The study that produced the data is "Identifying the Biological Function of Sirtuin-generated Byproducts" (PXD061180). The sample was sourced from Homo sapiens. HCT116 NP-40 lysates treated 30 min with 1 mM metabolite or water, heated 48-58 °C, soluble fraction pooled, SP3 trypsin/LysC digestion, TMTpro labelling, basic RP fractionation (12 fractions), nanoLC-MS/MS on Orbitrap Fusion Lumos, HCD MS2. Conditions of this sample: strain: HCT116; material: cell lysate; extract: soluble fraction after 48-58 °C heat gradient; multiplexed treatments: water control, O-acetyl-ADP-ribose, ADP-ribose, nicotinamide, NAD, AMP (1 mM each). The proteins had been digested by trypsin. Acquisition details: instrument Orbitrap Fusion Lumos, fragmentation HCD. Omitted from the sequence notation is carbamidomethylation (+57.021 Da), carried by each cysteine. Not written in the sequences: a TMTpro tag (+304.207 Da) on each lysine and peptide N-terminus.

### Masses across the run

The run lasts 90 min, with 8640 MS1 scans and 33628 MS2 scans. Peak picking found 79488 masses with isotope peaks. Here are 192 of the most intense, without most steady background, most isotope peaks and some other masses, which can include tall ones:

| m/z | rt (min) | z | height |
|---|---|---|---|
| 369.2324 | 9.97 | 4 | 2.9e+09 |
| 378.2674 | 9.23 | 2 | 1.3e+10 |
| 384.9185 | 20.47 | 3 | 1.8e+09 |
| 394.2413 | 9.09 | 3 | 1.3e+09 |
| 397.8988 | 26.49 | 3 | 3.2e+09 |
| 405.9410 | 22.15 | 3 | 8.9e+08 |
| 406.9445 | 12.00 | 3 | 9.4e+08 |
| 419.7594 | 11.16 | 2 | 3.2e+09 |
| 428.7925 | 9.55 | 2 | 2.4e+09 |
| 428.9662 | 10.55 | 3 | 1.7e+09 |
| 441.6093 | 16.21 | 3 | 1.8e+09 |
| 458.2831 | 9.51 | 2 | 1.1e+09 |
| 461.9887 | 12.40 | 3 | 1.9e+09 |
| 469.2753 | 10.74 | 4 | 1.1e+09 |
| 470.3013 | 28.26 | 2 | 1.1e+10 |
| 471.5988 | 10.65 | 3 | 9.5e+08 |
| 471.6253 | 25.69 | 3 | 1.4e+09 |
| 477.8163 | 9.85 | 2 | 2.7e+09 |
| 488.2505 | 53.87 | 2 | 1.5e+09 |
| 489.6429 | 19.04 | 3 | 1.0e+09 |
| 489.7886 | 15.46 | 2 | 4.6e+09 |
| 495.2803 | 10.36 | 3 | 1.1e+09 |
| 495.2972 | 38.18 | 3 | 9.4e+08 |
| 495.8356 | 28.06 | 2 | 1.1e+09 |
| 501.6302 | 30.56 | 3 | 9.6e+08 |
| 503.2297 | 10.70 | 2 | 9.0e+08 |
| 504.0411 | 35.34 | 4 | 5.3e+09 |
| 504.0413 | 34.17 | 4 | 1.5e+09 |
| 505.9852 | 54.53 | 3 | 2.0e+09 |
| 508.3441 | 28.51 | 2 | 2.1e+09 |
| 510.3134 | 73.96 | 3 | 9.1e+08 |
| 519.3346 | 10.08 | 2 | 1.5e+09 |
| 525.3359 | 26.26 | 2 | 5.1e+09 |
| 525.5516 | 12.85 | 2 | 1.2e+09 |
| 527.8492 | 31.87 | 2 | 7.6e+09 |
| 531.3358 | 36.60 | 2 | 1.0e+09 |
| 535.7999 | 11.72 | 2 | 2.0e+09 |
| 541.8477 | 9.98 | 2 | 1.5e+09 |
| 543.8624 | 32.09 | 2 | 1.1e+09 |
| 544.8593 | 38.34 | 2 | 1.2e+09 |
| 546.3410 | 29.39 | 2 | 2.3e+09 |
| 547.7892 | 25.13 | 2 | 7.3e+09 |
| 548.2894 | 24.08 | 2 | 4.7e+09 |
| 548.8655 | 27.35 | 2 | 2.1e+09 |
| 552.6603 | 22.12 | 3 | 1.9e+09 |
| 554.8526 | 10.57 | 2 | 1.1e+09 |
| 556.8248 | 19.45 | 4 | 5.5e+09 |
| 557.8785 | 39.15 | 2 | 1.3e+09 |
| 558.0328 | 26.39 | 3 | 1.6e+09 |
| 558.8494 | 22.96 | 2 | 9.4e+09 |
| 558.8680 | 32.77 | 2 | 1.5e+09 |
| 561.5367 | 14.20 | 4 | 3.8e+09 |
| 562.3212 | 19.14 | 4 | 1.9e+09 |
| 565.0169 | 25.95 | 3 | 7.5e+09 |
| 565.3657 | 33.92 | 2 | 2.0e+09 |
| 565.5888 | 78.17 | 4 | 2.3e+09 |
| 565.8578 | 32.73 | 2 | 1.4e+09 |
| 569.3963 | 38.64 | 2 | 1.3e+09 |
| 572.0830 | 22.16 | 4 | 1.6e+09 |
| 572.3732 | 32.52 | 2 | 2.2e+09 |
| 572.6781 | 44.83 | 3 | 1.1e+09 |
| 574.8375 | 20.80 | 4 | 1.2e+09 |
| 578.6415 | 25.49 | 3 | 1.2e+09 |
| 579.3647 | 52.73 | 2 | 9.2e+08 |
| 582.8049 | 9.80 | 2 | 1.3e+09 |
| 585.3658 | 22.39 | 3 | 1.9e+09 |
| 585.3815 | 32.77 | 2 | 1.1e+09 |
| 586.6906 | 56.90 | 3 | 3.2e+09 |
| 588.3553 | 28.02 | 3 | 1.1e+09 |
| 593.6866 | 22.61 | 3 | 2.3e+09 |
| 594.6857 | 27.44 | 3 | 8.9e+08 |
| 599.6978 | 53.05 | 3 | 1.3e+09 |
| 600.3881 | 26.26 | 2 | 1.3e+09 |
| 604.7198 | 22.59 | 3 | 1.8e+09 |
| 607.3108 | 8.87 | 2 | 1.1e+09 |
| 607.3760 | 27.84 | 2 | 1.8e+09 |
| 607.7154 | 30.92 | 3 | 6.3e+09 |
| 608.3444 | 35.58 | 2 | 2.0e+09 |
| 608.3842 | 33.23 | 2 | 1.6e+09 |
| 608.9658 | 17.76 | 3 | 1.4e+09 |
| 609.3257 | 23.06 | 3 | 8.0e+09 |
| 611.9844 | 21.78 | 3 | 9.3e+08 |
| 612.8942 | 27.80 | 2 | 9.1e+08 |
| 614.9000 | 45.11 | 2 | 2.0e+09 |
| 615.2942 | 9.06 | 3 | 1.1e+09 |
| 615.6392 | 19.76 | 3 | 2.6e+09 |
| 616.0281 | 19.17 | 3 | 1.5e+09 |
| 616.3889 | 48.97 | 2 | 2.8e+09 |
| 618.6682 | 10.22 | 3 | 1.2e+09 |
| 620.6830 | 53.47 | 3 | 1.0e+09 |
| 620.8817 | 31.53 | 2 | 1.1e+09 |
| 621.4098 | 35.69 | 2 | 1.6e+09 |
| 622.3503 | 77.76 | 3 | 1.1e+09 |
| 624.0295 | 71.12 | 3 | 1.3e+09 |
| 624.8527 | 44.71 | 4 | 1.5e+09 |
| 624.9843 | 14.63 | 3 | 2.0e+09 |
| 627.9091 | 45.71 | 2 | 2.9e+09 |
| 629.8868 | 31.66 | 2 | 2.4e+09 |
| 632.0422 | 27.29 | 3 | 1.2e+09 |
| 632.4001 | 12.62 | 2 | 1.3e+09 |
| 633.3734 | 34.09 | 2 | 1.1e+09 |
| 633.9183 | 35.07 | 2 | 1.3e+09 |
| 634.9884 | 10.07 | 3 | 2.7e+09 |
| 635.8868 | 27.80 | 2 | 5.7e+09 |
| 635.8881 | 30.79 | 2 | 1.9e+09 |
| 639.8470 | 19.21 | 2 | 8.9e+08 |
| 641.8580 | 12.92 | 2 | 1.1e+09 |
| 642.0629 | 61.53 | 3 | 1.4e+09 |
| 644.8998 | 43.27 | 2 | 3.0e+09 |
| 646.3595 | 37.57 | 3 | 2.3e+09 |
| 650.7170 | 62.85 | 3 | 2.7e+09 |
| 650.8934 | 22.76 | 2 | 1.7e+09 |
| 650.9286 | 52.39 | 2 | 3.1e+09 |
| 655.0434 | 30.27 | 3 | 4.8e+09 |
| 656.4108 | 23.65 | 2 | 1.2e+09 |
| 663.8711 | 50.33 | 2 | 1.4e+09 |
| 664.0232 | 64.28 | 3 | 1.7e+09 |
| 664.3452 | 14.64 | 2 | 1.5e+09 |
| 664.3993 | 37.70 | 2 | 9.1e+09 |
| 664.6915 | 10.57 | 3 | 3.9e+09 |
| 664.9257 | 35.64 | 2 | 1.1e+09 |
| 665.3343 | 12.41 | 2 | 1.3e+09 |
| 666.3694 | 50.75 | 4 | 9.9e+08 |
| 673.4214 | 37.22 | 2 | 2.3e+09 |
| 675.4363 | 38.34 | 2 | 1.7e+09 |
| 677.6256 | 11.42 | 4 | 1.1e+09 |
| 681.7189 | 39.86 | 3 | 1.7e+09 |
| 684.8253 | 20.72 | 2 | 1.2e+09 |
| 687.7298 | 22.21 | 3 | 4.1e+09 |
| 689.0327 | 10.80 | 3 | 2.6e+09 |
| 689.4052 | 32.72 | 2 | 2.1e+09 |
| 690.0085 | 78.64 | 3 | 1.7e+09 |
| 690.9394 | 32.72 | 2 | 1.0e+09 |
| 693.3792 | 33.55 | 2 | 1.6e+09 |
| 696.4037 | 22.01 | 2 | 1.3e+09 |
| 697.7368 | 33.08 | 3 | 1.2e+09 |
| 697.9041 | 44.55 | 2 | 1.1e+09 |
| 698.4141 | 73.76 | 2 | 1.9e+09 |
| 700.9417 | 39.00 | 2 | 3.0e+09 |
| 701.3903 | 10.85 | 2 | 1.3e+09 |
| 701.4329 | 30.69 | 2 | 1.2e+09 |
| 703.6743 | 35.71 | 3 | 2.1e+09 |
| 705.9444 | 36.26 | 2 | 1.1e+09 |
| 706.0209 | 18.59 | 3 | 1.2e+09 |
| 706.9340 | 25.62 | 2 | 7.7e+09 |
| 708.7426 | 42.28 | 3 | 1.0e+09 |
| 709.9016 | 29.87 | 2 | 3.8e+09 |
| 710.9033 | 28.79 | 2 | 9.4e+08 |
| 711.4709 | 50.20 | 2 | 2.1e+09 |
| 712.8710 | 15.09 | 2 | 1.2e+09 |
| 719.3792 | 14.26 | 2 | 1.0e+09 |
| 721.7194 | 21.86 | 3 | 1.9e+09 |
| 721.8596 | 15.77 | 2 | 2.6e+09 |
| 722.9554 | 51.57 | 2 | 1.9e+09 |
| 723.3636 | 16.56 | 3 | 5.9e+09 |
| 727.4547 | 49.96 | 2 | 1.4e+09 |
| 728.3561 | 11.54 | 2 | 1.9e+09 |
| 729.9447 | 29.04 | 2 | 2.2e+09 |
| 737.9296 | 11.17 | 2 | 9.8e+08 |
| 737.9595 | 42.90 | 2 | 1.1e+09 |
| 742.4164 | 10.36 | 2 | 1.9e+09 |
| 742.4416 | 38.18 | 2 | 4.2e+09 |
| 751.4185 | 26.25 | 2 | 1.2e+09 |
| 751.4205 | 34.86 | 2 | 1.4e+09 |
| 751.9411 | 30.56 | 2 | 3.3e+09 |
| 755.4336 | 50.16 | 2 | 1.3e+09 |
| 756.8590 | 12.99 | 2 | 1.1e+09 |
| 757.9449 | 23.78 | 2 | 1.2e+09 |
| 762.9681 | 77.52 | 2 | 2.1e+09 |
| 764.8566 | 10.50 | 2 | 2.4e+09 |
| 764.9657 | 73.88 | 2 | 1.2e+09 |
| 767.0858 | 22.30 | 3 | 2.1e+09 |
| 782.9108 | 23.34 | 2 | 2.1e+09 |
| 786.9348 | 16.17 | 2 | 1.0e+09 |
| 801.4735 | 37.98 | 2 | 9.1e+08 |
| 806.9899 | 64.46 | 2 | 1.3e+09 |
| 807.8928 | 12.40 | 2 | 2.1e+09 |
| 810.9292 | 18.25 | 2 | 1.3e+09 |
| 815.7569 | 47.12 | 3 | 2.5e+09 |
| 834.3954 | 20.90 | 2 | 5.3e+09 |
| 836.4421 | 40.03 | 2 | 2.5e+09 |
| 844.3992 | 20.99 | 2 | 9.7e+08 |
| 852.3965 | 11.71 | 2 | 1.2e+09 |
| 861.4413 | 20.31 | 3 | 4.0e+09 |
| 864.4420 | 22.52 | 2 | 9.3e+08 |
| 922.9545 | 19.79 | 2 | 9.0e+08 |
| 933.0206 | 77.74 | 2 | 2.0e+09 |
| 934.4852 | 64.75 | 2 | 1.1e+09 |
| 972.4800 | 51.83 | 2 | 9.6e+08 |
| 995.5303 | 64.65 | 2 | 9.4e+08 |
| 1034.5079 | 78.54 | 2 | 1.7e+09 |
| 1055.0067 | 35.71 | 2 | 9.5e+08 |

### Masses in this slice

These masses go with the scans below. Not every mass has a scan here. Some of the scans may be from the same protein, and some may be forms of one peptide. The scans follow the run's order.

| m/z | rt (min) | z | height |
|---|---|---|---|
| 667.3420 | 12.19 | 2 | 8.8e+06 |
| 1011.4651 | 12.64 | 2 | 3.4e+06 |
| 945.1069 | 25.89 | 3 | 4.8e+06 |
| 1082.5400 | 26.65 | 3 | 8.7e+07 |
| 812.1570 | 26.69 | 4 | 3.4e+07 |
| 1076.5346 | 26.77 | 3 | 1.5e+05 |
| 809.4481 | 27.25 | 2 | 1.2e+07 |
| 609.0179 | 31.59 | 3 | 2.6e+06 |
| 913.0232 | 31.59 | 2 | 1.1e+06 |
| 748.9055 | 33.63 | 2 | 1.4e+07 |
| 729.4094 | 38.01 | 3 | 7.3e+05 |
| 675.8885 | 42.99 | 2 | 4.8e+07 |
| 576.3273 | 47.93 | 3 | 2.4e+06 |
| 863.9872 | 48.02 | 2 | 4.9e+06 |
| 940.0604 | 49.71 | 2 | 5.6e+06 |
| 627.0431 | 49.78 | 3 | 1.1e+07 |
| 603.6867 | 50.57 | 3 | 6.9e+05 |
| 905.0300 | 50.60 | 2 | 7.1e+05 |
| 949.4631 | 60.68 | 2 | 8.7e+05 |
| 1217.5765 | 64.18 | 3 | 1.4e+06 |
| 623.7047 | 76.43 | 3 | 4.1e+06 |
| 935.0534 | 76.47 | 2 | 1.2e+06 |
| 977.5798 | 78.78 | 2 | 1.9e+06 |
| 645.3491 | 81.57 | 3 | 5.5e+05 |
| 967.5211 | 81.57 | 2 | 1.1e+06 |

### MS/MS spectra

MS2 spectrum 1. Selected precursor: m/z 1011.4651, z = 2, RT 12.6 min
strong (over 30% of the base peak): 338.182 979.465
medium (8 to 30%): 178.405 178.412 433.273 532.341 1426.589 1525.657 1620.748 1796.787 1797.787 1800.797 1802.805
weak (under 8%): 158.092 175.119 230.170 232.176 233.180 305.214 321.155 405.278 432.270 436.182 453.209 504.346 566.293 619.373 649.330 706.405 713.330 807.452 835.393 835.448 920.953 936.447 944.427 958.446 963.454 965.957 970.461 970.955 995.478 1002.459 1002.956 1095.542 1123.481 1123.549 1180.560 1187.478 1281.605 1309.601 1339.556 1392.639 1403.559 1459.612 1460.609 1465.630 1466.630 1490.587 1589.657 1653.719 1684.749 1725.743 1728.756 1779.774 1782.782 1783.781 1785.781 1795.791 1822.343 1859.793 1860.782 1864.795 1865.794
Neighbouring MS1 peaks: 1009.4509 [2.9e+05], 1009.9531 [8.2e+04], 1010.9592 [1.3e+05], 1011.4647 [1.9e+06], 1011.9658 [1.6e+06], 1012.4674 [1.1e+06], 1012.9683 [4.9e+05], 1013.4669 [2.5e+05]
Assignments: 175.119 y1 +R, 338.182 y2 +Y, 453.209 y3 +D, 566.293 y4 +L, 713.330 y5 +M(+15.99), 1187.478 y9, 1403.559 y11 +SE, 1490.587 y12 +S, 1589.657 y13 +V, 433.273 b1 +Q, 532.341 b2 +V, 619.373 b3 +S, 706.405 b4 +S, 835.448 b5 +E, 995.478 b6 +C, 1180.560 b8 +QG, 1309.601 b9 +E, 1684.749 b12 +M(+15.99)LD, 158.092 y1-NH3, 321.155 y2-NH3, 436.182 y3-NH3, 649.330 y5-CH4SO, 835.393 y7-CH4SO, 963.454 y8-CH4SO, 1123.481 y9-CH4SO, 1339.556 y11-CH4SO, 1426.589 y12-CH4SO, 1525.657 y13-CH4SO, 1392.639 b10-CH4SO, 1620.748 b12-CH4SO, 405.278 a1, 504.346 a2, 807.452 a5, 1281.605 a9, 979.465 prec-CH4SO²⁺, 1002.459 prec-H2O²⁺, 1002.956 prec-NH3²⁺, 305.214 whole tag
Top candidate: QVSSECQGEM(+15.99)LDYR
Confidence in the match: 99%
Other candidates: n/a

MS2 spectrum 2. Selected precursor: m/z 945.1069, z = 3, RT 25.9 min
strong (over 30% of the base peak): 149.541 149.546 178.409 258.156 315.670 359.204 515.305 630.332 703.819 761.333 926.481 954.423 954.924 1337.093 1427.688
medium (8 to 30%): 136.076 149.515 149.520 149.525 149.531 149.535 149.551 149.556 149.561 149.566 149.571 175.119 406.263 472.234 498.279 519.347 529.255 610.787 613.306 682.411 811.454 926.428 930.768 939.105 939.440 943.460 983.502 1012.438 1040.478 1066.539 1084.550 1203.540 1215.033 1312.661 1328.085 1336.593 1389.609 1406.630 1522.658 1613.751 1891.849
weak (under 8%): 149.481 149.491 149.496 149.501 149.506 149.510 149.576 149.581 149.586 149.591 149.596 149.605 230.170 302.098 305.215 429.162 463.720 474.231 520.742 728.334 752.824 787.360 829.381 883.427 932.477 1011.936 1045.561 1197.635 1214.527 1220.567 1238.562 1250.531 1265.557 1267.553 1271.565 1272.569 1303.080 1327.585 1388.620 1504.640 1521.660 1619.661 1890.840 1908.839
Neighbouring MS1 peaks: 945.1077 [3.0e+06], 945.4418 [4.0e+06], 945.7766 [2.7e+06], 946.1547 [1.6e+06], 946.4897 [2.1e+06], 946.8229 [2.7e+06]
Assignments: 175.119 y1 +R, 359.204 y3 +PS, 515.305 y4 +R, 258.156 y4²⁺, 630.332 y5 +D, 315.670 y5²⁺, 943.460 y8 +PTD, 472.234 y8²⁺, 529.255 y9²⁺ +N, 1220.567 y10 +Y, 610.787 y10²⁺, 1406.630 y12 +GE, 703.819 y12²⁺, 1521.660 y13 +D, 761.333 y13²⁺, 954.423 y17²⁺, 1011.936 y18²⁺ +D, 1214.527 y21²⁺ +LYE, 406.263 b1 +T, 519.347 b2 +L, 682.411 b3 +Y, 811.454 b4 +E, 926.481 b5 +D, 983.502 b6 +G, 1084.550 b7 +T, 1197.635 b8 +L, 1312.661 b9 +D, 1427.688 b10 +D, 1613.751 b12 +GE, 498.279 y4-NH3, 613.306 y5-NH3, 728.334 y6-NH3, 829.381 y7-NH3, 926.428 y8-NH3, 463.720 y8-NH3²⁺, 1040.478 y9-NH3, 520.742 y9-NH3²⁺, 1203.540 y10-NH3, 1388.620 y12-H2O, 1389.609 y12-NH3, 1504.640 y13-NH3, 752.824 y13-NH3²⁺, 1619.661 y14-NH3, 1066.539 b7-H2O, 939.105 prec-H2O³⁺, 939.440 prec-NH3³⁺, 302.098 int(EDG), 429.162 int(PTDD), 136.076 immonium Y, 305.215 whole tag, 954.924 y17²⁺ iso1, 1012.438 y18²⁺ iso1, 1215.033 y21²⁺ iso1, 1522.658 y13 iso1
Top candidate: TLYEDGTLDDGEYNPTDDRPSR
Confidence in the match: 99%
Other candidates: n/a

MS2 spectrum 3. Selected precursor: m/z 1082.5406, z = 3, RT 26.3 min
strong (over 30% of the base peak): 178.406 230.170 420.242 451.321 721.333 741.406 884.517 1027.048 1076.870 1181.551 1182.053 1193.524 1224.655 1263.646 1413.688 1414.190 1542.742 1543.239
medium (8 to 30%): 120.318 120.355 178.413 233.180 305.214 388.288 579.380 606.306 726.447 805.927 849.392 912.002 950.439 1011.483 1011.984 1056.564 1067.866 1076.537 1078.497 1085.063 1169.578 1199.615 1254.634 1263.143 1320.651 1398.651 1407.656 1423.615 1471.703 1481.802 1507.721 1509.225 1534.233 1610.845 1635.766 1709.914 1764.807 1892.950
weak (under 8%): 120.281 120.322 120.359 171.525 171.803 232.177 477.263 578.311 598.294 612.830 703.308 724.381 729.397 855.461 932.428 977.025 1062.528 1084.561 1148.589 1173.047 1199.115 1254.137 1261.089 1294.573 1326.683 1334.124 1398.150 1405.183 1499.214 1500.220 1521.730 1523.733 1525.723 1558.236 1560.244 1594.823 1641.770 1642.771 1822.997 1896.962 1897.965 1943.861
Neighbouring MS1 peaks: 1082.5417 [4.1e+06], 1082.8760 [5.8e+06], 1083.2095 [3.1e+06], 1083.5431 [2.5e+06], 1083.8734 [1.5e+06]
Assignments: 451.321 y1 +K, 579.380 y2 +Q, 726.447 y3 +F, 884.517 y5 +GT, 1056.564 y7 +GD, 1224.655 y9 +PA, 612.830 y9²⁺, 1481.802 y11 +TR, 741.406 y11²⁺, 1610.845 y12 +E, 805.927 y12²⁺, 1709.914 y13 +V, 855.461 y13²⁺, 1822.997 y14 +L, 912.002 y14²⁺, 1027.048 y16²⁺ +TE, 1084.561 y17²⁺ +D, 1148.589 y18²⁺ +Q, 1199.115 y19²⁺ +T, 1263.143 y20²⁺ +Q, 1320.651 y21²⁺ +D, 1413.688 y23²⁺ +GE, 420.242 b1 +D, 477.263 b2 +G, 606.306 b3 +E, 721.333 b4 +D, 849.392 b5 +Q, 950.439 b6 +T, 1078.497 b7 +Q, 1193.524 b8 +D, 1294.573 b9 +T, 1423.615 b10 +E, 1635.766 b12 +LV, 1764.807 b13 +E, 1011.483 b15²⁺ +TR, 1181.551 b19²⁺, 1334.124 b22²⁺ +GTF, 1398.150 b23²⁺ +Q, 1254.137 y20-H2O²⁺, 1254.634 y20-NH3²⁺, 1405.183 y23-NH3²⁺, 932.428 b6-H2O, 1173.047 b19-NH3²⁺, 578.311 a3, 1076.537 prec-H2O³⁺, 1076.870 prec-NH3³⁺, 305.214 whole tag, 1011.984 b15²⁺ iso1, 1085.063 y17²⁺ iso1, 1182.053 b19²⁺ iso1, 1199.615 y19²⁺ iso1, 1263.646 y20²⁺ iso1, 1398.651 b23²⁺ iso1, 1414.190 y23²⁺ iso1
Top candidate: DGEDQTQDTELVETRPAGDGTFQK
Confidence in the match: 99%
Other candidates: n/a

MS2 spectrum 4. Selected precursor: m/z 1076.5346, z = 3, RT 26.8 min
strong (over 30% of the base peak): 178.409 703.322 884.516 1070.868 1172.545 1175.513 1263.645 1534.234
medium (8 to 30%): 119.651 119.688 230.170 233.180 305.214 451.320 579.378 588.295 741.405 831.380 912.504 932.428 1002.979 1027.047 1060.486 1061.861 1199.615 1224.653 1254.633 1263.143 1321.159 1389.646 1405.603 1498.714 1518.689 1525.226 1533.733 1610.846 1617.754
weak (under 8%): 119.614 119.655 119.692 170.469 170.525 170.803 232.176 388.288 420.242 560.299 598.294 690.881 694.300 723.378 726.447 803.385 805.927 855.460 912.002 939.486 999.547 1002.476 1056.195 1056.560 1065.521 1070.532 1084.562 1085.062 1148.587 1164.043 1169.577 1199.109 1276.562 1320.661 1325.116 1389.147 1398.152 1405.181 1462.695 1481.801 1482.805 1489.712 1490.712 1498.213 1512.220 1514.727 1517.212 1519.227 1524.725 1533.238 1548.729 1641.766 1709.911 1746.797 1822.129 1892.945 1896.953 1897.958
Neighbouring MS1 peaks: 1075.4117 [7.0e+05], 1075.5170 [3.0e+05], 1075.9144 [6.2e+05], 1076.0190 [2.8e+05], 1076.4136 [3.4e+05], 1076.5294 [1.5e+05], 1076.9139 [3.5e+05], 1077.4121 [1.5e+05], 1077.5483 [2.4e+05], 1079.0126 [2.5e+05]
Compared with scan 3, the neutral mass is about 18.02 Da lighter. The peaks in common include that scan's y13²⁺, y14²⁺, y16²⁺, y17²⁺, y18²⁺, y19²⁺, y20²⁺ and y21²⁺. Shifted by that mass: scan 3's b3 to 588.295, b4 to 703.322, b5 to 831.380, b6 to 932.428, b7 to 1060.486.
Assignments: 451.320 y1 +K, 579.378 y2 +Q, 726.447 y3 +F, 884.516 y5 +GT, 999.547 y6 +D, 1056.560 y7 +G, 1224.653 y9 +PA, 690.881 y10²⁺ +R, 1481.801 y11 +T, 741.405 y11²⁺, 1610.846 y12 +E, 805.927 y12²⁺, 1709.911 y13 +V, 855.460 y13²⁺, 912.002 y14²⁺ +L, 1027.047 y16²⁺ +TE, 1084.562 y17²⁺ +D, 1148.587 y18²⁺ +Q, 1199.109 y19²⁺ +T, 1263.143 y20²⁺ +Q, 1320.661 y21²⁺ +D, 420.242 b1 +D, 588.295 b3 +GE(-18.01), 703.322 b4 +D, 831.380 b5 +Q, 932.428 b6 +T, 1060.486 b7 +Q, 1175.513 b8 +D, 1276.562 b9 +T, 1405.603 b10 +E, 1518.689 b11 +L, 1617.754 b12 +V, 1746.797 b13 +E, 1002.476 b15²⁺ +TR, 1172.545 b19²⁺, 1325.116 b22²⁺ +GTF, 1389.147 b23²⁺ +Q, 1254.633 y20-NH3²⁺, 1164.043 b19-NH3²⁺, 560.299 a3, 803.385 a5, 1070.532 prec-H2O³⁺, 1070.868 prec-NH3³⁺, 305.214 whole tag, 912.504 y14²⁺ iso1, 1002.979 b15²⁺ iso1, 1085.062 y17²⁺ iso1, 1199.615 y19²⁺ iso1, 1263.645 y20²⁺ iso1, 1321.159 y21²⁺ iso1, 1389.646 b23²⁺ iso1, 1482.805 y11 iso1
Top candidate: DGE(-18.01)DQTQDTELVETRPAGDGTFQK
Confidence in the match: 80%
Other candidates: D(-18.01)GEDQTQDTELVETRPAGDGTFQK (prob. 5%); anything else (prob. 15%)

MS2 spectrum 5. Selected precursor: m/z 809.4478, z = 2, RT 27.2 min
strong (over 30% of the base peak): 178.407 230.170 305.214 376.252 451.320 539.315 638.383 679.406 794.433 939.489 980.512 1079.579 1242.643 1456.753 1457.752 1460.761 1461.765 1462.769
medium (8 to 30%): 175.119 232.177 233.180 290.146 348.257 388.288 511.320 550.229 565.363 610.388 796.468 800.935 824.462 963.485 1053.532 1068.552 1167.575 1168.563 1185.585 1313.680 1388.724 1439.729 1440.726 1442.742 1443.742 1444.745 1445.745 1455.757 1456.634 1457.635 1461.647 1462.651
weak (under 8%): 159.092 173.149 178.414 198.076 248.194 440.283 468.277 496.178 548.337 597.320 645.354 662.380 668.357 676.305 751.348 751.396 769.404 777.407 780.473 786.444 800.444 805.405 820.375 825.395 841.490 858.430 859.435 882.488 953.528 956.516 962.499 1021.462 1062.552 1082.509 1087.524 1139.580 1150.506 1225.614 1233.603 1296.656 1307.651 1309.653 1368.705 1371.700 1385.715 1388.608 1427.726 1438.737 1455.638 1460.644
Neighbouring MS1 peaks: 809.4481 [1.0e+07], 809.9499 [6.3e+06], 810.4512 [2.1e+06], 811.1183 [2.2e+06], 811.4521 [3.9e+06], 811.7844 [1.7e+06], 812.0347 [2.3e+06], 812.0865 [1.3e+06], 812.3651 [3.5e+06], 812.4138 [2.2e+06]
Assignments: 451.320 y1 +K, 565.363 y2 +N, 679.406 y3 +N, 794.433 y4 +D, 980.512 y5 +W, 1079.579 y6 +V, 1242.643 y7 +Y, 376.252 b1 +A, 539.315 b2 +Y, 638.383 b3 +V, 824.462 b4 +W, 939.489 b5 +D, 1053.532 b6 +N, 1167.575 b7 +N, 548.337 y2-NH3, 662.380 y3-NH3, 777.407 y4-NH3, 962.499 y5-H2O, 963.485 y5-NH3, 1062.552 y6-NH3, 1225.614 y7-NH3, 348.257 a1, 511.320 a2, 610.388 a3, 796.468 a4, 1139.580 a7, 800.444 prec-H2O²⁺, 800.935 prec-NH3²⁺, 159.092 immonium W, 305.214 whole tag
Top candidate: AYVWDNNK
Confidence in the match: 99%
Other candidates: n/a

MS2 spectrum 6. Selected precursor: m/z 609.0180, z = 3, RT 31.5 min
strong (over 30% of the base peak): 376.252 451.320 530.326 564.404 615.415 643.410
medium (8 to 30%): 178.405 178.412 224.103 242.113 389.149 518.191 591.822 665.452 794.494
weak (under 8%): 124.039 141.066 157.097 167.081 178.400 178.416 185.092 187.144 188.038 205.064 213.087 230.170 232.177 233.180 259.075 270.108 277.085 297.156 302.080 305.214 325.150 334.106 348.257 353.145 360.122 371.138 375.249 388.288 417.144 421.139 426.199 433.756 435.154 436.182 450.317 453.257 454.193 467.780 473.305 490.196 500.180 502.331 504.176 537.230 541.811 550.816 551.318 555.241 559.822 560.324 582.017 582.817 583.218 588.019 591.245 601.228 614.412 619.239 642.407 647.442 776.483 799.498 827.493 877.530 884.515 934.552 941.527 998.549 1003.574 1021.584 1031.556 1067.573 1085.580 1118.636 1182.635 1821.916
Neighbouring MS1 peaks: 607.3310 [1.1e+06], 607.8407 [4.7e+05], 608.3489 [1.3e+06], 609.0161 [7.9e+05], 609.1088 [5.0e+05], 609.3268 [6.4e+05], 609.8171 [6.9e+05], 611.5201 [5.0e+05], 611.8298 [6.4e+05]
Assignments: 451.320 y1 +K, 564.404 y2 +L, 665.452 y3 +T, 794.494 y4 +E, 941.527 y5 +M(+15.99), 998.549 y6 +G, 1085.580 y7 +S, 1182.635 y8 +P, 591.822 y8²⁺, 376.252 b1 +A, 473.305 b2 +P, 530.326 b3 +G, 643.410 b4 +I, 827.493 b6 +PS, 884.515 b7 +G, 1031.556 b8 +M(+15.99), 647.442 y3-H2O, 776.483 y4-H2O, 877.530 y5-CH4SO, 934.552 y6-CH4SO, 1021.584 y7-CH4SO, 1067.573 y7-H2O, 1118.636 y8-CH4SO, 559.822 y8-CH4SO²⁺, 582.817 y8-H2O²⁺, 348.257 a1, 502.331 a3, 615.415 a4, 799.498 a6, 157.097 int(PS-CO), 167.081 int(PS-H2O), 185.092 int(PS), 205.064 int(GM(+15.99)), 224.103 int(PSG-H2O), 242.113 int(PSG), 259.075 int(M(+15.99)E-H2O), 277.085 int(M(+15.99)E), 334.106 int(GM(+15.99)E), 389.149 int(PSGM(+15.99)), 421.139 int(SGM(+15.99)E), 435.154 int(GM(+15.99)ET), 518.191 int(PSGM(+15.99)E), 619.239 int(PSGM(+15.99)ET), 305.214 whole tag, 560.324 y8-CH4SO²⁺ iso1
Top candidate: APGIPSGM(+15.99)ETLK
Confidence in the match: 99%
Other candidates: n/a

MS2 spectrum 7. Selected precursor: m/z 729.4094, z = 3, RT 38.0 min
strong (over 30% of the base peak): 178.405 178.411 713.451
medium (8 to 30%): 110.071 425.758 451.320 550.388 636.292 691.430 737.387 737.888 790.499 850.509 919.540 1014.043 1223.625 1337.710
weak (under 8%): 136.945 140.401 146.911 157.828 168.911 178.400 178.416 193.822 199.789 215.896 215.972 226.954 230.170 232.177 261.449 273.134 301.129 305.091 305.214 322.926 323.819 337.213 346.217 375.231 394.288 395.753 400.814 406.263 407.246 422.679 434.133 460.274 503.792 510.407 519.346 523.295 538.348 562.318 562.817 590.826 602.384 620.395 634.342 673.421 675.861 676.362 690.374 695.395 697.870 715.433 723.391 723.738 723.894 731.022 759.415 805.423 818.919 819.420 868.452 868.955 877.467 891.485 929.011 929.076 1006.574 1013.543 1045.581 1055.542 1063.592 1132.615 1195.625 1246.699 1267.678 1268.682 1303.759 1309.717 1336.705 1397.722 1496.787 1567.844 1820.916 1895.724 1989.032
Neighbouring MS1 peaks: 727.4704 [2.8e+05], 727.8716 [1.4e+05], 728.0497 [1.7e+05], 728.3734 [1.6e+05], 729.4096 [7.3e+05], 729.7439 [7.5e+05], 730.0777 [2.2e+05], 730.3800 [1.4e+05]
Assignments: 451.320 y1 +K, 550.388 y2 +V, 713.451 y3 +Y, 850.509 y4 +H, 425.758 y4²⁺, 562.318 y6²⁺ +CI, 590.826 y7²⁺ +G, 1267.678 y8 +S, 634.342 y8²⁺, 406.263 b1 +T, 519.346 b2 +L, 620.395 b3 +T, 691.430 b4 +A, 790.499 b5 +V, 919.540 b6 +E, 1006.574 b7 +S, 1063.592 b8 +G, 1223.625 b9 +C, 1336.705 b10 +I, 737.387 b11²⁺ +H, 818.919 b12²⁺ +Y, 868.452 b13²⁺ +V, 602.384 b3-H2O, 673.421 b4-H2O, 1045.581 b8-H2O, 1195.625 a9, 723.738 prec-NH3³⁺, 305.091 int(SGC), 434.133 int(ESGC), 110.071 immonium H, 305.214 whole tag, 562.817 y6²⁺ iso1, 737.888 b11²⁺ iso1, 819.420 b12²⁺ iso1, 868.955 b13²⁺ iso1, 1268.682 y8 iso1, 1337.710 b10 iso1
Top candidate: TLTAVESGCIHYVK
Confidence in the match: 99%
Other candidates: n/a

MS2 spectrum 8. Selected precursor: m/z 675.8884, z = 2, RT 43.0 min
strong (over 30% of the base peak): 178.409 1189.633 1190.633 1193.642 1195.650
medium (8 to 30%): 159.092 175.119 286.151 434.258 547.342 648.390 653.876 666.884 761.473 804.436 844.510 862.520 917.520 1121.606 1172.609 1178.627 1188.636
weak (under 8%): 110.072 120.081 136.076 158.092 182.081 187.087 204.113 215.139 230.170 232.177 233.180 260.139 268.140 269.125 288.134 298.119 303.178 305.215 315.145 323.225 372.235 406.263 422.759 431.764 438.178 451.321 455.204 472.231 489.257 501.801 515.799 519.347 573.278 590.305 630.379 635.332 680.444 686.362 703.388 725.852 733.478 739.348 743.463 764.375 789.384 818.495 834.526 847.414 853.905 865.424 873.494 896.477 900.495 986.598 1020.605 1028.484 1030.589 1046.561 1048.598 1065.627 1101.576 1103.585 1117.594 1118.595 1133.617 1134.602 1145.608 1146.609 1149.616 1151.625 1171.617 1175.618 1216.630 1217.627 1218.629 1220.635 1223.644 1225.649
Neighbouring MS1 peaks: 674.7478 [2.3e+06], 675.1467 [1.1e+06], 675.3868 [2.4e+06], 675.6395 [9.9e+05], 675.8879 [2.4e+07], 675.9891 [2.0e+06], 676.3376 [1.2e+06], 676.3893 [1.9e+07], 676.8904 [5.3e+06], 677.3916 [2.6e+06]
Assignments: 175.119 y1 +R, 303.178 y2 +Q, 489.257 y3 +W, 590.305 y4 +T, 703.388 y5 +L, 804.436 y6 +T, 917.520 y7 +I, 434.258 b1 +E, 547.342 b2 +I, 648.390 b3 +T, 761.473 b4 +L, 862.520 b5 +T, 1048.598 b6 +W, 158.092 y1-NH3, 286.151 y2-NH3, 472.231 y3-NH3, 573.278 y4-NH3, 686.362 y5-NH3, 900.495 y7-NH3, 630.379 b3-H2O, 743.463 b4-H2O, 844.510 b5-H2O, 1030.589 b6-H2O, 406.263 a1, 519.347 a2, 733.478 a4, 834.526 a5, 1020.605 a6, 666.884 prec-H2O²⁺, 159.092 immonium W, 305.215 whole tag
Top candidate: EITLTWQR
Confidence in the match: 99%
Other candidates: n/a

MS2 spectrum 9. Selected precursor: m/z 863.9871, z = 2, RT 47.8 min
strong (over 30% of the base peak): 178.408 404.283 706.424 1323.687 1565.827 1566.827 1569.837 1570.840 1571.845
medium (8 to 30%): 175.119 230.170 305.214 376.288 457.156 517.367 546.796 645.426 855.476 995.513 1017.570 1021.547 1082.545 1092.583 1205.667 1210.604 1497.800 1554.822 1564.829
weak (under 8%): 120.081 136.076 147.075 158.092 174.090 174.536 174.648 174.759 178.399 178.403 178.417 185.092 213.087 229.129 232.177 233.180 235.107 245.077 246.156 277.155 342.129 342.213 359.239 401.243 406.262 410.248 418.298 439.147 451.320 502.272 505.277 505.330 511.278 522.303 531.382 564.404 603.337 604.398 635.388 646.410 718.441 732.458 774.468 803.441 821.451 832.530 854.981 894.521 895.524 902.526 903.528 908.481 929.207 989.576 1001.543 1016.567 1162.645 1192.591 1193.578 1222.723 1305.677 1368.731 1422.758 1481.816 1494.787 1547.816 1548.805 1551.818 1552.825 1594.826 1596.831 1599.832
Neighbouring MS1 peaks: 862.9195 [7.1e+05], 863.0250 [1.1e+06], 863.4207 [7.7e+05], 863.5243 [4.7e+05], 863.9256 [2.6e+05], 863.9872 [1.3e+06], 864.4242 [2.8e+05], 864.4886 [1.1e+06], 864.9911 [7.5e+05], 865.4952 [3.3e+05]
Assignments: 175.119 y1 +R, 246.156 y2 +A, 359.239 y3 +L, 522.303 y4 +Y, 635.388 y5 +I, 706.424 y6 +A, 821.451 y7 +D, 908.481 y8 +S, 995.513 y9 +S, 1082.545 y10 +S, 1210.604 y11 +Q, 1323.687 y12 +L, 404.283 b1 +V, 517.367 b2 +L, 645.426 b3 +Q, 732.458 b4 +S, 1021.547 b7 +SSD, 1092.583 b8 +A, 1205.667 b9 +I, 1368.731 b10 +Y, 1481.816 b11 +L, 158.092 y1-NH3, 229.129 y2-NH3, 342.213 y3-NH3, 505.277 y4-NH3, 803.441 y7-H2O, 1192.591 y11-H2O, 1193.578 y11-NH3, 1305.677 y12-H2O, 376.288 a1, 854.981 prec-H2O²⁺, 855.476 prec-NH3²⁺, 136.076 immonium Y, 305.214 whole tag
Top candidate: VLQSSSDAIYLAR
Confidence in the match: 99%
Other candidates: n/a

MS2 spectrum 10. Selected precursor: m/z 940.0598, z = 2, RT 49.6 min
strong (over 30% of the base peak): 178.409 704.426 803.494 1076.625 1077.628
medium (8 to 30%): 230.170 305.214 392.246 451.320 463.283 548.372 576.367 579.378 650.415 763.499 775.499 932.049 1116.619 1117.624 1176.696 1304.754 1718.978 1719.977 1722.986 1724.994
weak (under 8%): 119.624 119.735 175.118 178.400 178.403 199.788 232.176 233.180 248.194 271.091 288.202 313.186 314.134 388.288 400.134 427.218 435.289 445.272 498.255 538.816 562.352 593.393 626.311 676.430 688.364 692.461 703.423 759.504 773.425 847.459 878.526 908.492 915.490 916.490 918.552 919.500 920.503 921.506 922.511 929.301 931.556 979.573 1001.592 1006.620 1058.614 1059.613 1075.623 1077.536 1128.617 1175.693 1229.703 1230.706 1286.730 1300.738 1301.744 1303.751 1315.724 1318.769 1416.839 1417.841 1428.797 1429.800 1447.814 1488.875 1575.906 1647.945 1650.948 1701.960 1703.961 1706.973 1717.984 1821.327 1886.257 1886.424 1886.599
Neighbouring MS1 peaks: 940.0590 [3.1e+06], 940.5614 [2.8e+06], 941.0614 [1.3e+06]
Assignments: 451.320 y1 +K, 579.378 y2 +Q, 650.415 y3 +A, 763.499 y4 +L, 878.526 y5 +D, 979.573 y6 +T, 1076.625 y7 +P, 538.816 y7²⁺, 1175.693 y8 +V, 1303.751 y9 +Q, 1416.839 y10 +I, 392.246 b1 +S, 463.283 b2 +A, 576.367 b3 +I, 704.426 b4 +Q, 803.494 b5 +V, 1001.592 b7 +PT, 1116.619 b8 +D, 1229.703 b9 +L, 1300.738 b10 +A, 1428.797 b11 +Q, 562.352 y2-NH3, 1058.614 y7-H2O, 1286.730 y9-NH3, 445.272 b2-H2O, 435.289 a2, 548.372 a3, 676.430 a4, 775.499 a5, 313.186 int(AIQ), 314.134 int(PTD), 427.218 int(PTDL), 498.255 int(PTDLA), 626.311 int(PTDLAQ), 305.214 whole tag, 1077.628 y7 iso1, 1117.624 b8 iso1
Top candidate: SAIQVPTDLAQK
Confidence in the match: 99%
Other candidates: n/a

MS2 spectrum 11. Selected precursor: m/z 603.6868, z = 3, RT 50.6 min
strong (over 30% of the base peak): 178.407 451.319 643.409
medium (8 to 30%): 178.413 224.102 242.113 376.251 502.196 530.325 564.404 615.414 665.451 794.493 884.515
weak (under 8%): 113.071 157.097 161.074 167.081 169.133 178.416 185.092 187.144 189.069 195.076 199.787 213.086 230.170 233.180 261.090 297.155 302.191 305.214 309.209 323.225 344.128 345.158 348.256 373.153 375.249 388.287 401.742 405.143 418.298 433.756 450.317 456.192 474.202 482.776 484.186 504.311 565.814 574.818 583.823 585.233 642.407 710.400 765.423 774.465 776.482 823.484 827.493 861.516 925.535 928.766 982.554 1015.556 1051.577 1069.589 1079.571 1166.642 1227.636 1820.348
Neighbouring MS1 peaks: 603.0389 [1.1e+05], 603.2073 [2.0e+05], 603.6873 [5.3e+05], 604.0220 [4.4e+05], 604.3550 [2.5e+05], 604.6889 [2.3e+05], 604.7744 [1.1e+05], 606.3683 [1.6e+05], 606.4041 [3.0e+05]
Relative to scan 6, the neutral mass is about 15.99 Da lighter. Recurring here: that scan's b3, b4, b6, b7, y1, y2, y3 and y4. Shifted by that mass: that scan's b8 to 1015.556, y5 to 925.535, y6 to 982.554, y7 to 1069.589, y8 to 1166.642.
Assignments: 451.319 y1 +K, 564.404 y2 +L, 665.451 y3 +T, 794.493 y4 +E, 925.535 y5 +M, 982.554 y6 +G, 1069.589 y7 +S, 1166.642 y8 +P, 583.823 y8²⁺, 376.251 b1 +A, 530.325 b3 +PG, 643.409 b4 +I, 827.493 b6 +PS, 884.515 b7 +G, 1015.556 b8 +M, 776.482 y4-H2O, 482.776 y6-H2O²⁺, 1051.577 y7-H2O, 574.818 y8-H2O²⁺, 1227.636 b10-H2O, 348.256 a1, 615.414 a4, 157.097 int(PS-CO), 161.074 int(GM-CO), 167.081 int(PS-H2O), 185.092 int(PS), 189.069 int(GM), 224.102 int(PSG-H2O), 242.113 int(PSG), 261.090 int(ME), 373.153 int(PSGM), 405.143 int(SGME), 502.196 int(PSGME), 305.214 whole tag
Top candidate: APGIPSGMETLK
Confidence in the match: 99%
Other candidates: n/a

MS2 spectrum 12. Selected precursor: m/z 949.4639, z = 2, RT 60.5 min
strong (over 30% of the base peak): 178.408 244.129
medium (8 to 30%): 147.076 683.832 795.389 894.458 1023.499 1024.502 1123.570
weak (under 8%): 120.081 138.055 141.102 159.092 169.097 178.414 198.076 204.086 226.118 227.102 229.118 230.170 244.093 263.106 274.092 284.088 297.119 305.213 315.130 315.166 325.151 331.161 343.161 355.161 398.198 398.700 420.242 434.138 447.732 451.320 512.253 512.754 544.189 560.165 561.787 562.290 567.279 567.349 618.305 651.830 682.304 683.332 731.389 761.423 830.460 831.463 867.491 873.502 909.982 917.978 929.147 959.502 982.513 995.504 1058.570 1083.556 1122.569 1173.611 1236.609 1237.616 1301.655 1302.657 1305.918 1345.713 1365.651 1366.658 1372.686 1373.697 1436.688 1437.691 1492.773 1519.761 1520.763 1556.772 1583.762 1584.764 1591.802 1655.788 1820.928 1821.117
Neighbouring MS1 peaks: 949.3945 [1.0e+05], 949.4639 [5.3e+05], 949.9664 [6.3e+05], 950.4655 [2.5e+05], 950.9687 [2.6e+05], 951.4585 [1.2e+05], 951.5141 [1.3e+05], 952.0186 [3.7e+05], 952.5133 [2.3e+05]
Assignments: 147.076 y1 +Q, 244.129 y2 +P, 315.166 y3 +A, 420.242 b1 +D, 567.279 b2 +M(+15.99), 682.304 b3 +D, 795.389 b4 +L, 894.458 b5 +V, 1023.499 b6 +E, 1122.569 b7 +V, 1236.609 b8 +N, 1365.651 b9 +E, 1436.688 b10 +A, 1583.762 b11 +F, 226.118 y2-H2O, 227.102 y2-NH3, 618.305 b3-CH4SO, 731.389 b4-CH4SO, 830.460 b5-CH4SO, 959.502 b6-CH4SO, 1058.570 b7-CH4SO, 1301.655 b9-CH4SO, 1372.686 b10-CH4SO, 1519.761 b11-CH4SO, 995.504 a6, 297.119 int(NEA-H2O), 315.130 int(NEA), 325.151 int(EVN-H2O), 343.161 int(EVN), 120.081 immonium F, 305.213 whole tag, 831.463 b5-CH4SO iso1, 1024.502 b6 iso1, 1123.570 b7 iso1, 1302.657 b9-CH4SO iso1, 1366.658 b9 iso1, 1373.697 b10-CH4SO iso1
Top candidate: DM(+15.99)DLVEVNEAFAPQ
Confidence in the match: 99%
Other candidates: n/a

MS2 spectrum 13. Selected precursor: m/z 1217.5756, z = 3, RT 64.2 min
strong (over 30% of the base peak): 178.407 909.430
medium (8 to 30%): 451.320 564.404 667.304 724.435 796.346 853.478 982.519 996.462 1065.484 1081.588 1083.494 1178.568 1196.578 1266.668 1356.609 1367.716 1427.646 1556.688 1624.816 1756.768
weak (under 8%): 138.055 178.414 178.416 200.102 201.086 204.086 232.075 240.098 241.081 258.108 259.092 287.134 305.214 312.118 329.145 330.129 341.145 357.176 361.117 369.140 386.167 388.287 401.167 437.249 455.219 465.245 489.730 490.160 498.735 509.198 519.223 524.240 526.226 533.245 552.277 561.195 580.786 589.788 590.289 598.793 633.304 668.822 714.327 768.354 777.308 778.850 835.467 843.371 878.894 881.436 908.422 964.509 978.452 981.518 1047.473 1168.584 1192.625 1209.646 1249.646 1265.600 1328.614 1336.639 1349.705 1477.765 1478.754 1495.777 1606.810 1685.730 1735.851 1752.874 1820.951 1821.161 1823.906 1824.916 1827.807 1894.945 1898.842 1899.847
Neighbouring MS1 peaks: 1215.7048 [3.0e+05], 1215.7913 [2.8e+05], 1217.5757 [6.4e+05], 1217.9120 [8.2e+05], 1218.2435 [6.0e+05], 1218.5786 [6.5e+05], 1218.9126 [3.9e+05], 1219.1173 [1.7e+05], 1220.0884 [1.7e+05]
Assignments: 451.320 y1 +K, 564.404 y2 +L, 724.435 y3 +C, 853.478 y4 +E, 982.519 y5 +E, 1081.588 y6 +V, 1209.646 y7 +Q, 1266.668 y8 +G, 1367.716 y9 +T, 1495.777 y10 +Q, 1624.816 y11 +E, 1752.874 y12 +Q, 1823.906 y13 +A, 1894.945 y14 +A, 465.245 b1 +C, 552.277 b2 +S, 667.304 b3 +D, 796.346 b4 +E, 909.430 b5 +I, 996.462 b6 +S, 1083.494 b7 +S, 1196.578 b8 +L, 1356.609 b9 +C, 1427.646 b10 +A, 1556.688 b11 +E, 1685.730 b12 +E, 1756.768 b13 +A, 1827.807 b14 +A, 1898.842 b15 +A, 835.467 y4-H2O, 964.509 y5-H2O, 1192.625 y7-NH3, 1249.646 y8-NH3, 1349.705 y9-H2O, 1477.765 y10-H2O, 1478.754 y10-NH3, 1606.810 y11-H2O, 1735.851 y12-NH3, 978.452 b6-H2O, 1065.484 b7-H2O, 1178.568 b8-H2O, 437.249 a1, 768.354 a4, 881.436 a5, 1168.584 a8, 1328.614 a9, 200.102 int(AQ), 201.086 int(AE), 232.075 int(CA), 240.098 int(QE-H2O), 241.081 int(EE-H2O), 258.108 int(QE), 259.092 int(EE), 287.134 int(QTG), 312.118 int(AEE-H2O), 329.145 int(AQE), 330.129 int(AEE), 357.176 int(QVE), 361.117 int(CAE), 386.167 int(QEQ), 401.167 int(AEEA), 490.160 int(CAEE), 305.214 whole tag, 1824.916 y13 iso1, 1899.847 b15 iso1
Top candidate: CSDEISSLCAEEAAAQEQTGQVEECLK
Confidence in the match: 99%
Other candidates: n/a

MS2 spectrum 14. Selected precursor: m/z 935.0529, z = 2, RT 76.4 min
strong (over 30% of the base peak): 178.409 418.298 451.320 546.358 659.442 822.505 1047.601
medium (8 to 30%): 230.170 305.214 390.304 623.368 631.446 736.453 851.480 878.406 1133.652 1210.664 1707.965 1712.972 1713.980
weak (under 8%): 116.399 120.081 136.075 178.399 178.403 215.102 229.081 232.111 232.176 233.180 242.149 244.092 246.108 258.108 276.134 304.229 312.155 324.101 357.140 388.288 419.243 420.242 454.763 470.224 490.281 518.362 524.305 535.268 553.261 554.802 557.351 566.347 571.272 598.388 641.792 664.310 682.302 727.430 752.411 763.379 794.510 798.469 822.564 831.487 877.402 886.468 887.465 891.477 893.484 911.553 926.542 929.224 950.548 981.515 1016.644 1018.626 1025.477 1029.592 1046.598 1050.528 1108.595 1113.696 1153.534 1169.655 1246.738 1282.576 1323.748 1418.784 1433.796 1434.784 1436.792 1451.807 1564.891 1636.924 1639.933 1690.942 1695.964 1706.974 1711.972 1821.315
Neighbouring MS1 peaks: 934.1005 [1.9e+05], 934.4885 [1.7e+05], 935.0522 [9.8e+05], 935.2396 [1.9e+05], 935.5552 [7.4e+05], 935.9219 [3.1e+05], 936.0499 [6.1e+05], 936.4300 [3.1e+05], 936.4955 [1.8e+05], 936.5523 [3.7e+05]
Assignments: 451.320 y1 +K, 566.347 y2 +D, 623.368 y3 +G, 736.453 y4 +L, 851.480 y5 +D, 950.548 y6 +V, 1047.601 y7 +P, 524.305 y7²⁺, 1210.664 y8 +Y, 1323.748 y9 +I, 1451.807 y10 +Q, 418.298 b1 +I, 546.358 b2 +Q, 659.442 b3 +I, 822.505 b4 +Y, 1018.626 b6 +PV, 1133.652 b7 +D, 1246.738 b8 +L, 1418.784 b10 +GD, 1029.592 y7-H2O, 1433.796 y10-H2O, 1434.784 y10-NH3, 390.304 a1, 518.362 a2, 631.446 a3, 794.510 a4, 926.542 prec-NH3²⁺, 215.102 int(VD), 242.149 int(QI), 312.155 int(PVD), 136.075 immonium Y, 305.214 whole tag
Top candidate: IQIYPVDLGDK
Confidence in the match: 99%
Other candidates: n/a

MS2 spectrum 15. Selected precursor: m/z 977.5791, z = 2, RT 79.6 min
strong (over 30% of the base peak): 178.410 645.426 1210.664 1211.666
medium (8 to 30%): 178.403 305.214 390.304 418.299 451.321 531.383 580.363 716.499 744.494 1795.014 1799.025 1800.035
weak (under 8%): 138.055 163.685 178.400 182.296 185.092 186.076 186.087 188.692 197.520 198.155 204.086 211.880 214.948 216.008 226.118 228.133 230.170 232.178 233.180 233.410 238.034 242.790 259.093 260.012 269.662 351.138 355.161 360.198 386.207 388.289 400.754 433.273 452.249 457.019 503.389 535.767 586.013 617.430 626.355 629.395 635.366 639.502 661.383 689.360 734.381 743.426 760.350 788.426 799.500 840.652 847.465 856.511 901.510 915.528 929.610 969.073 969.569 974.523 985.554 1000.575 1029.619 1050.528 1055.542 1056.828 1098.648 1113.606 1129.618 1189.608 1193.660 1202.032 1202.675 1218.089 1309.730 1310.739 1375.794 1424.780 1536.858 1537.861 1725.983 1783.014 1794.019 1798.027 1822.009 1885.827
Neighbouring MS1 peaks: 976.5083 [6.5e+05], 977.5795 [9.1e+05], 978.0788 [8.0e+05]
Assignments: 451.321 y1 +K, 580.363 y2 +E, 743.426 y3 +Y, 856.511 y4 +L, 985.554 y5 +E, 1113.606 y6 +Q, 1210.664 y7 +P, 1309.730 y8 +V, 1536.858 y10 +LN, 418.299 b1 +I, 531.383 b2 +L, 645.426 b3 +N, 744.494 b4 +V, 1098.648 b7 +PQE, 390.304 a1, 503.389 a2, 617.430 a3, 716.499 a4, 969.073 prec-NH3²⁺, 355.161 int(PQE), 760.350 int(PQELYE), 305.214 whole tag, 969.569 prec-NH3²⁺ iso1, 1211.666 y7 iso1, 1310.739 y8 iso1
Top candidate: ILNVPQELYEK
Confidence in the match: 99%
Other candidates: n/a

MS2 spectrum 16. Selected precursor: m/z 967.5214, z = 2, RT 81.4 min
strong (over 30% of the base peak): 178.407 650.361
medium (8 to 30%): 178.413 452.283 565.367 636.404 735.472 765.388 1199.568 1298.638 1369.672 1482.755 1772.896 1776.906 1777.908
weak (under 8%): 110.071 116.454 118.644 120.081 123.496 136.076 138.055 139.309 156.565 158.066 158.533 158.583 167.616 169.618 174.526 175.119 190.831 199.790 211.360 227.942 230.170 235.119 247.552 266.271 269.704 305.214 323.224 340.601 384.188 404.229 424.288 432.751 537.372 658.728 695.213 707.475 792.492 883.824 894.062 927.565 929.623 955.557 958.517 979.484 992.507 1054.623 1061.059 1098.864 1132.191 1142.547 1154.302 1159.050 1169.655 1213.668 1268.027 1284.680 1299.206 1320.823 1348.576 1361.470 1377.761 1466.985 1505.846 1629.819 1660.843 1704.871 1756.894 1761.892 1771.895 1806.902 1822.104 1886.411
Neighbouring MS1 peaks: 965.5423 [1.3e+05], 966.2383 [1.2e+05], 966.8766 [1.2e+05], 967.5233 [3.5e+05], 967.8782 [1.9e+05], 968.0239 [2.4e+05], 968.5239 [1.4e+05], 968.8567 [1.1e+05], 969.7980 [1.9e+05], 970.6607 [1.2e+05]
Assignments: 175.119 y1 +R, 650.361 y5, 765.388 y6 +D, 979.484 y8 +VD, 1142.547 y9 +Y, 1199.568 y10 +G, 1298.638 y11 +V, 1369.672 y12 +A, 1482.755 y13 +I, 452.283 b1 +F, 565.367 b2 +I, 636.404 b3 +A, 735.472 b4 +V, 792.492 b5 +G, 955.557 b6 +Y, 1054.623 b7 +V, 1169.655 b8 +D, 1284.680 b9 +D, 1660.843 b12 +TQF, 404.229 y3-NH3, 424.288 a1, 537.372 a2, 707.475 a4, 927.565 a6, 958.517 prec-H2O²⁺, 120.081 immonium F, 136.076 immonium Y, 305.214 whole tag
Top candidate: FIAVGYVDDTQFVR
Confidence in the match: 99%
Other candidates: n/a

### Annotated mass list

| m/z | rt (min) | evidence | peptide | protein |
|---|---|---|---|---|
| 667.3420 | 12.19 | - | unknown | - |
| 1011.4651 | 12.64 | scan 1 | QVSSECQGEM(+15.99)LDYR | GLG1 |
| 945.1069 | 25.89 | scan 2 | TLYEDGTLDDGEYNPTDDRPSR | POLR2H |
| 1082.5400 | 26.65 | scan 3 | DGEDQTQDTELVETRPAGDGTFQK | HLA-A (or a close relative) |
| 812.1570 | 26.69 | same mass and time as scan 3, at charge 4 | DGEDQTQDTELVETRPAGDGTFQK | HLA-A (or a close relative) |
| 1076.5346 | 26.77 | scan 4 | DGE(-18.01)DQTQDTELVETRPAGDGTFQK (site uncertain) | HLA-A (or a close relative) |
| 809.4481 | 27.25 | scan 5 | AYVWDNNK | ACACA |
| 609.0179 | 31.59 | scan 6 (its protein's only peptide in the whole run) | APGIPSGM(+15.99)ETLK | SULT1A1 (rests on one peptide) |
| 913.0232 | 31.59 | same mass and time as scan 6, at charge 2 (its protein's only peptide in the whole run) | APGIPSGM(+15.99)ETLK | SULT1A1 (rests on one peptide) |
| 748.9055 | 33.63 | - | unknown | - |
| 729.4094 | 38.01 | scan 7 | TLTAVESGCIHYVK | ACACA |
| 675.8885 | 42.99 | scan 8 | EITLTWQR | HLA-A (or a close relative) |
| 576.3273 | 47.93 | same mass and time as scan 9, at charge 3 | VLQSSSDAIYLAR | ACAA2 |
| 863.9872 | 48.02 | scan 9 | VLQSSSDAIYLAR | ACAA2 |
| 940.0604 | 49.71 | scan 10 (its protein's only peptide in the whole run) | SAIQVPTDLAQK | RAB33B (rests on one peptide) |
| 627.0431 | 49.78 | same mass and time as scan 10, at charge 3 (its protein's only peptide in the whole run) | SAIQVPTDLAQK | RAB33B (rests on one peptide) |
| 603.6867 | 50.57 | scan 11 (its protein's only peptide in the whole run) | APGIPSGMETLK | SULT1A1 (rests on one peptide) |
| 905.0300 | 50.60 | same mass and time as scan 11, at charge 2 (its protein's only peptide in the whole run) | APGIPSGMETLK | SULT1A1 (rests on one peptide) |
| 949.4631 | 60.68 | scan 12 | DM(+15.99)DLVEVNEAFAPQ | ACAA2 |
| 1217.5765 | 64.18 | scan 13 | CSDEISSLCAEEAAAQEQTGQVEECLK | GLG1 |
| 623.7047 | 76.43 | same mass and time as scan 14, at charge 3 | IQIYPVDLGDK | POLR2H |
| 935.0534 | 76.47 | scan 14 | IQIYPVDLGDK | POLR2H |
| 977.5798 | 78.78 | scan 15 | ILNVPQELYEK | ACACA |
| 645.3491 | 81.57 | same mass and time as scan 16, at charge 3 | FIAVGYVDDTQFVR | HLA-A |
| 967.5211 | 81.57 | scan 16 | FIAVGYVDDTQFVR | HLA-A |

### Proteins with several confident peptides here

- Scans 1 and 13: 2 peptides of Golgi apparatus protein 1 (GLG1, Q92896). These scans cover residues 414-427 and 1009-1035 of its 1179 residues.
- Scans 2 and 14: 2 peptides of DNA-directed RNA polymerases I, II, and III subunit RPABC3 (POLR2H, P52434). These scans cover residues 45-55 and 63-84 of its 150 residues.
- Scans 3, 4, 8 and 16: 3 peptides of HLA class I histocompatibility antigen, A alpha chain (HLA-A, P04439). These scans cover residues 46-59 and 236-267 of its 365 residues. 2 of the peptides could also come from a close relative.
- Scans 5, 7 and 15: 3 peptides of Acetyl-CoA carboxylase 1 (ACACA, Q13085). These scans cover residues 278-288, 790-803 and 2261-2268 of its 2346 residues.
- Scans 9 and 12: 2 peptides of 3-ketoacyl-CoA thiolase, mitochondrial (ACAA2, P42765). These scans cover residues 59-71 and 313-326 of its 397 residues.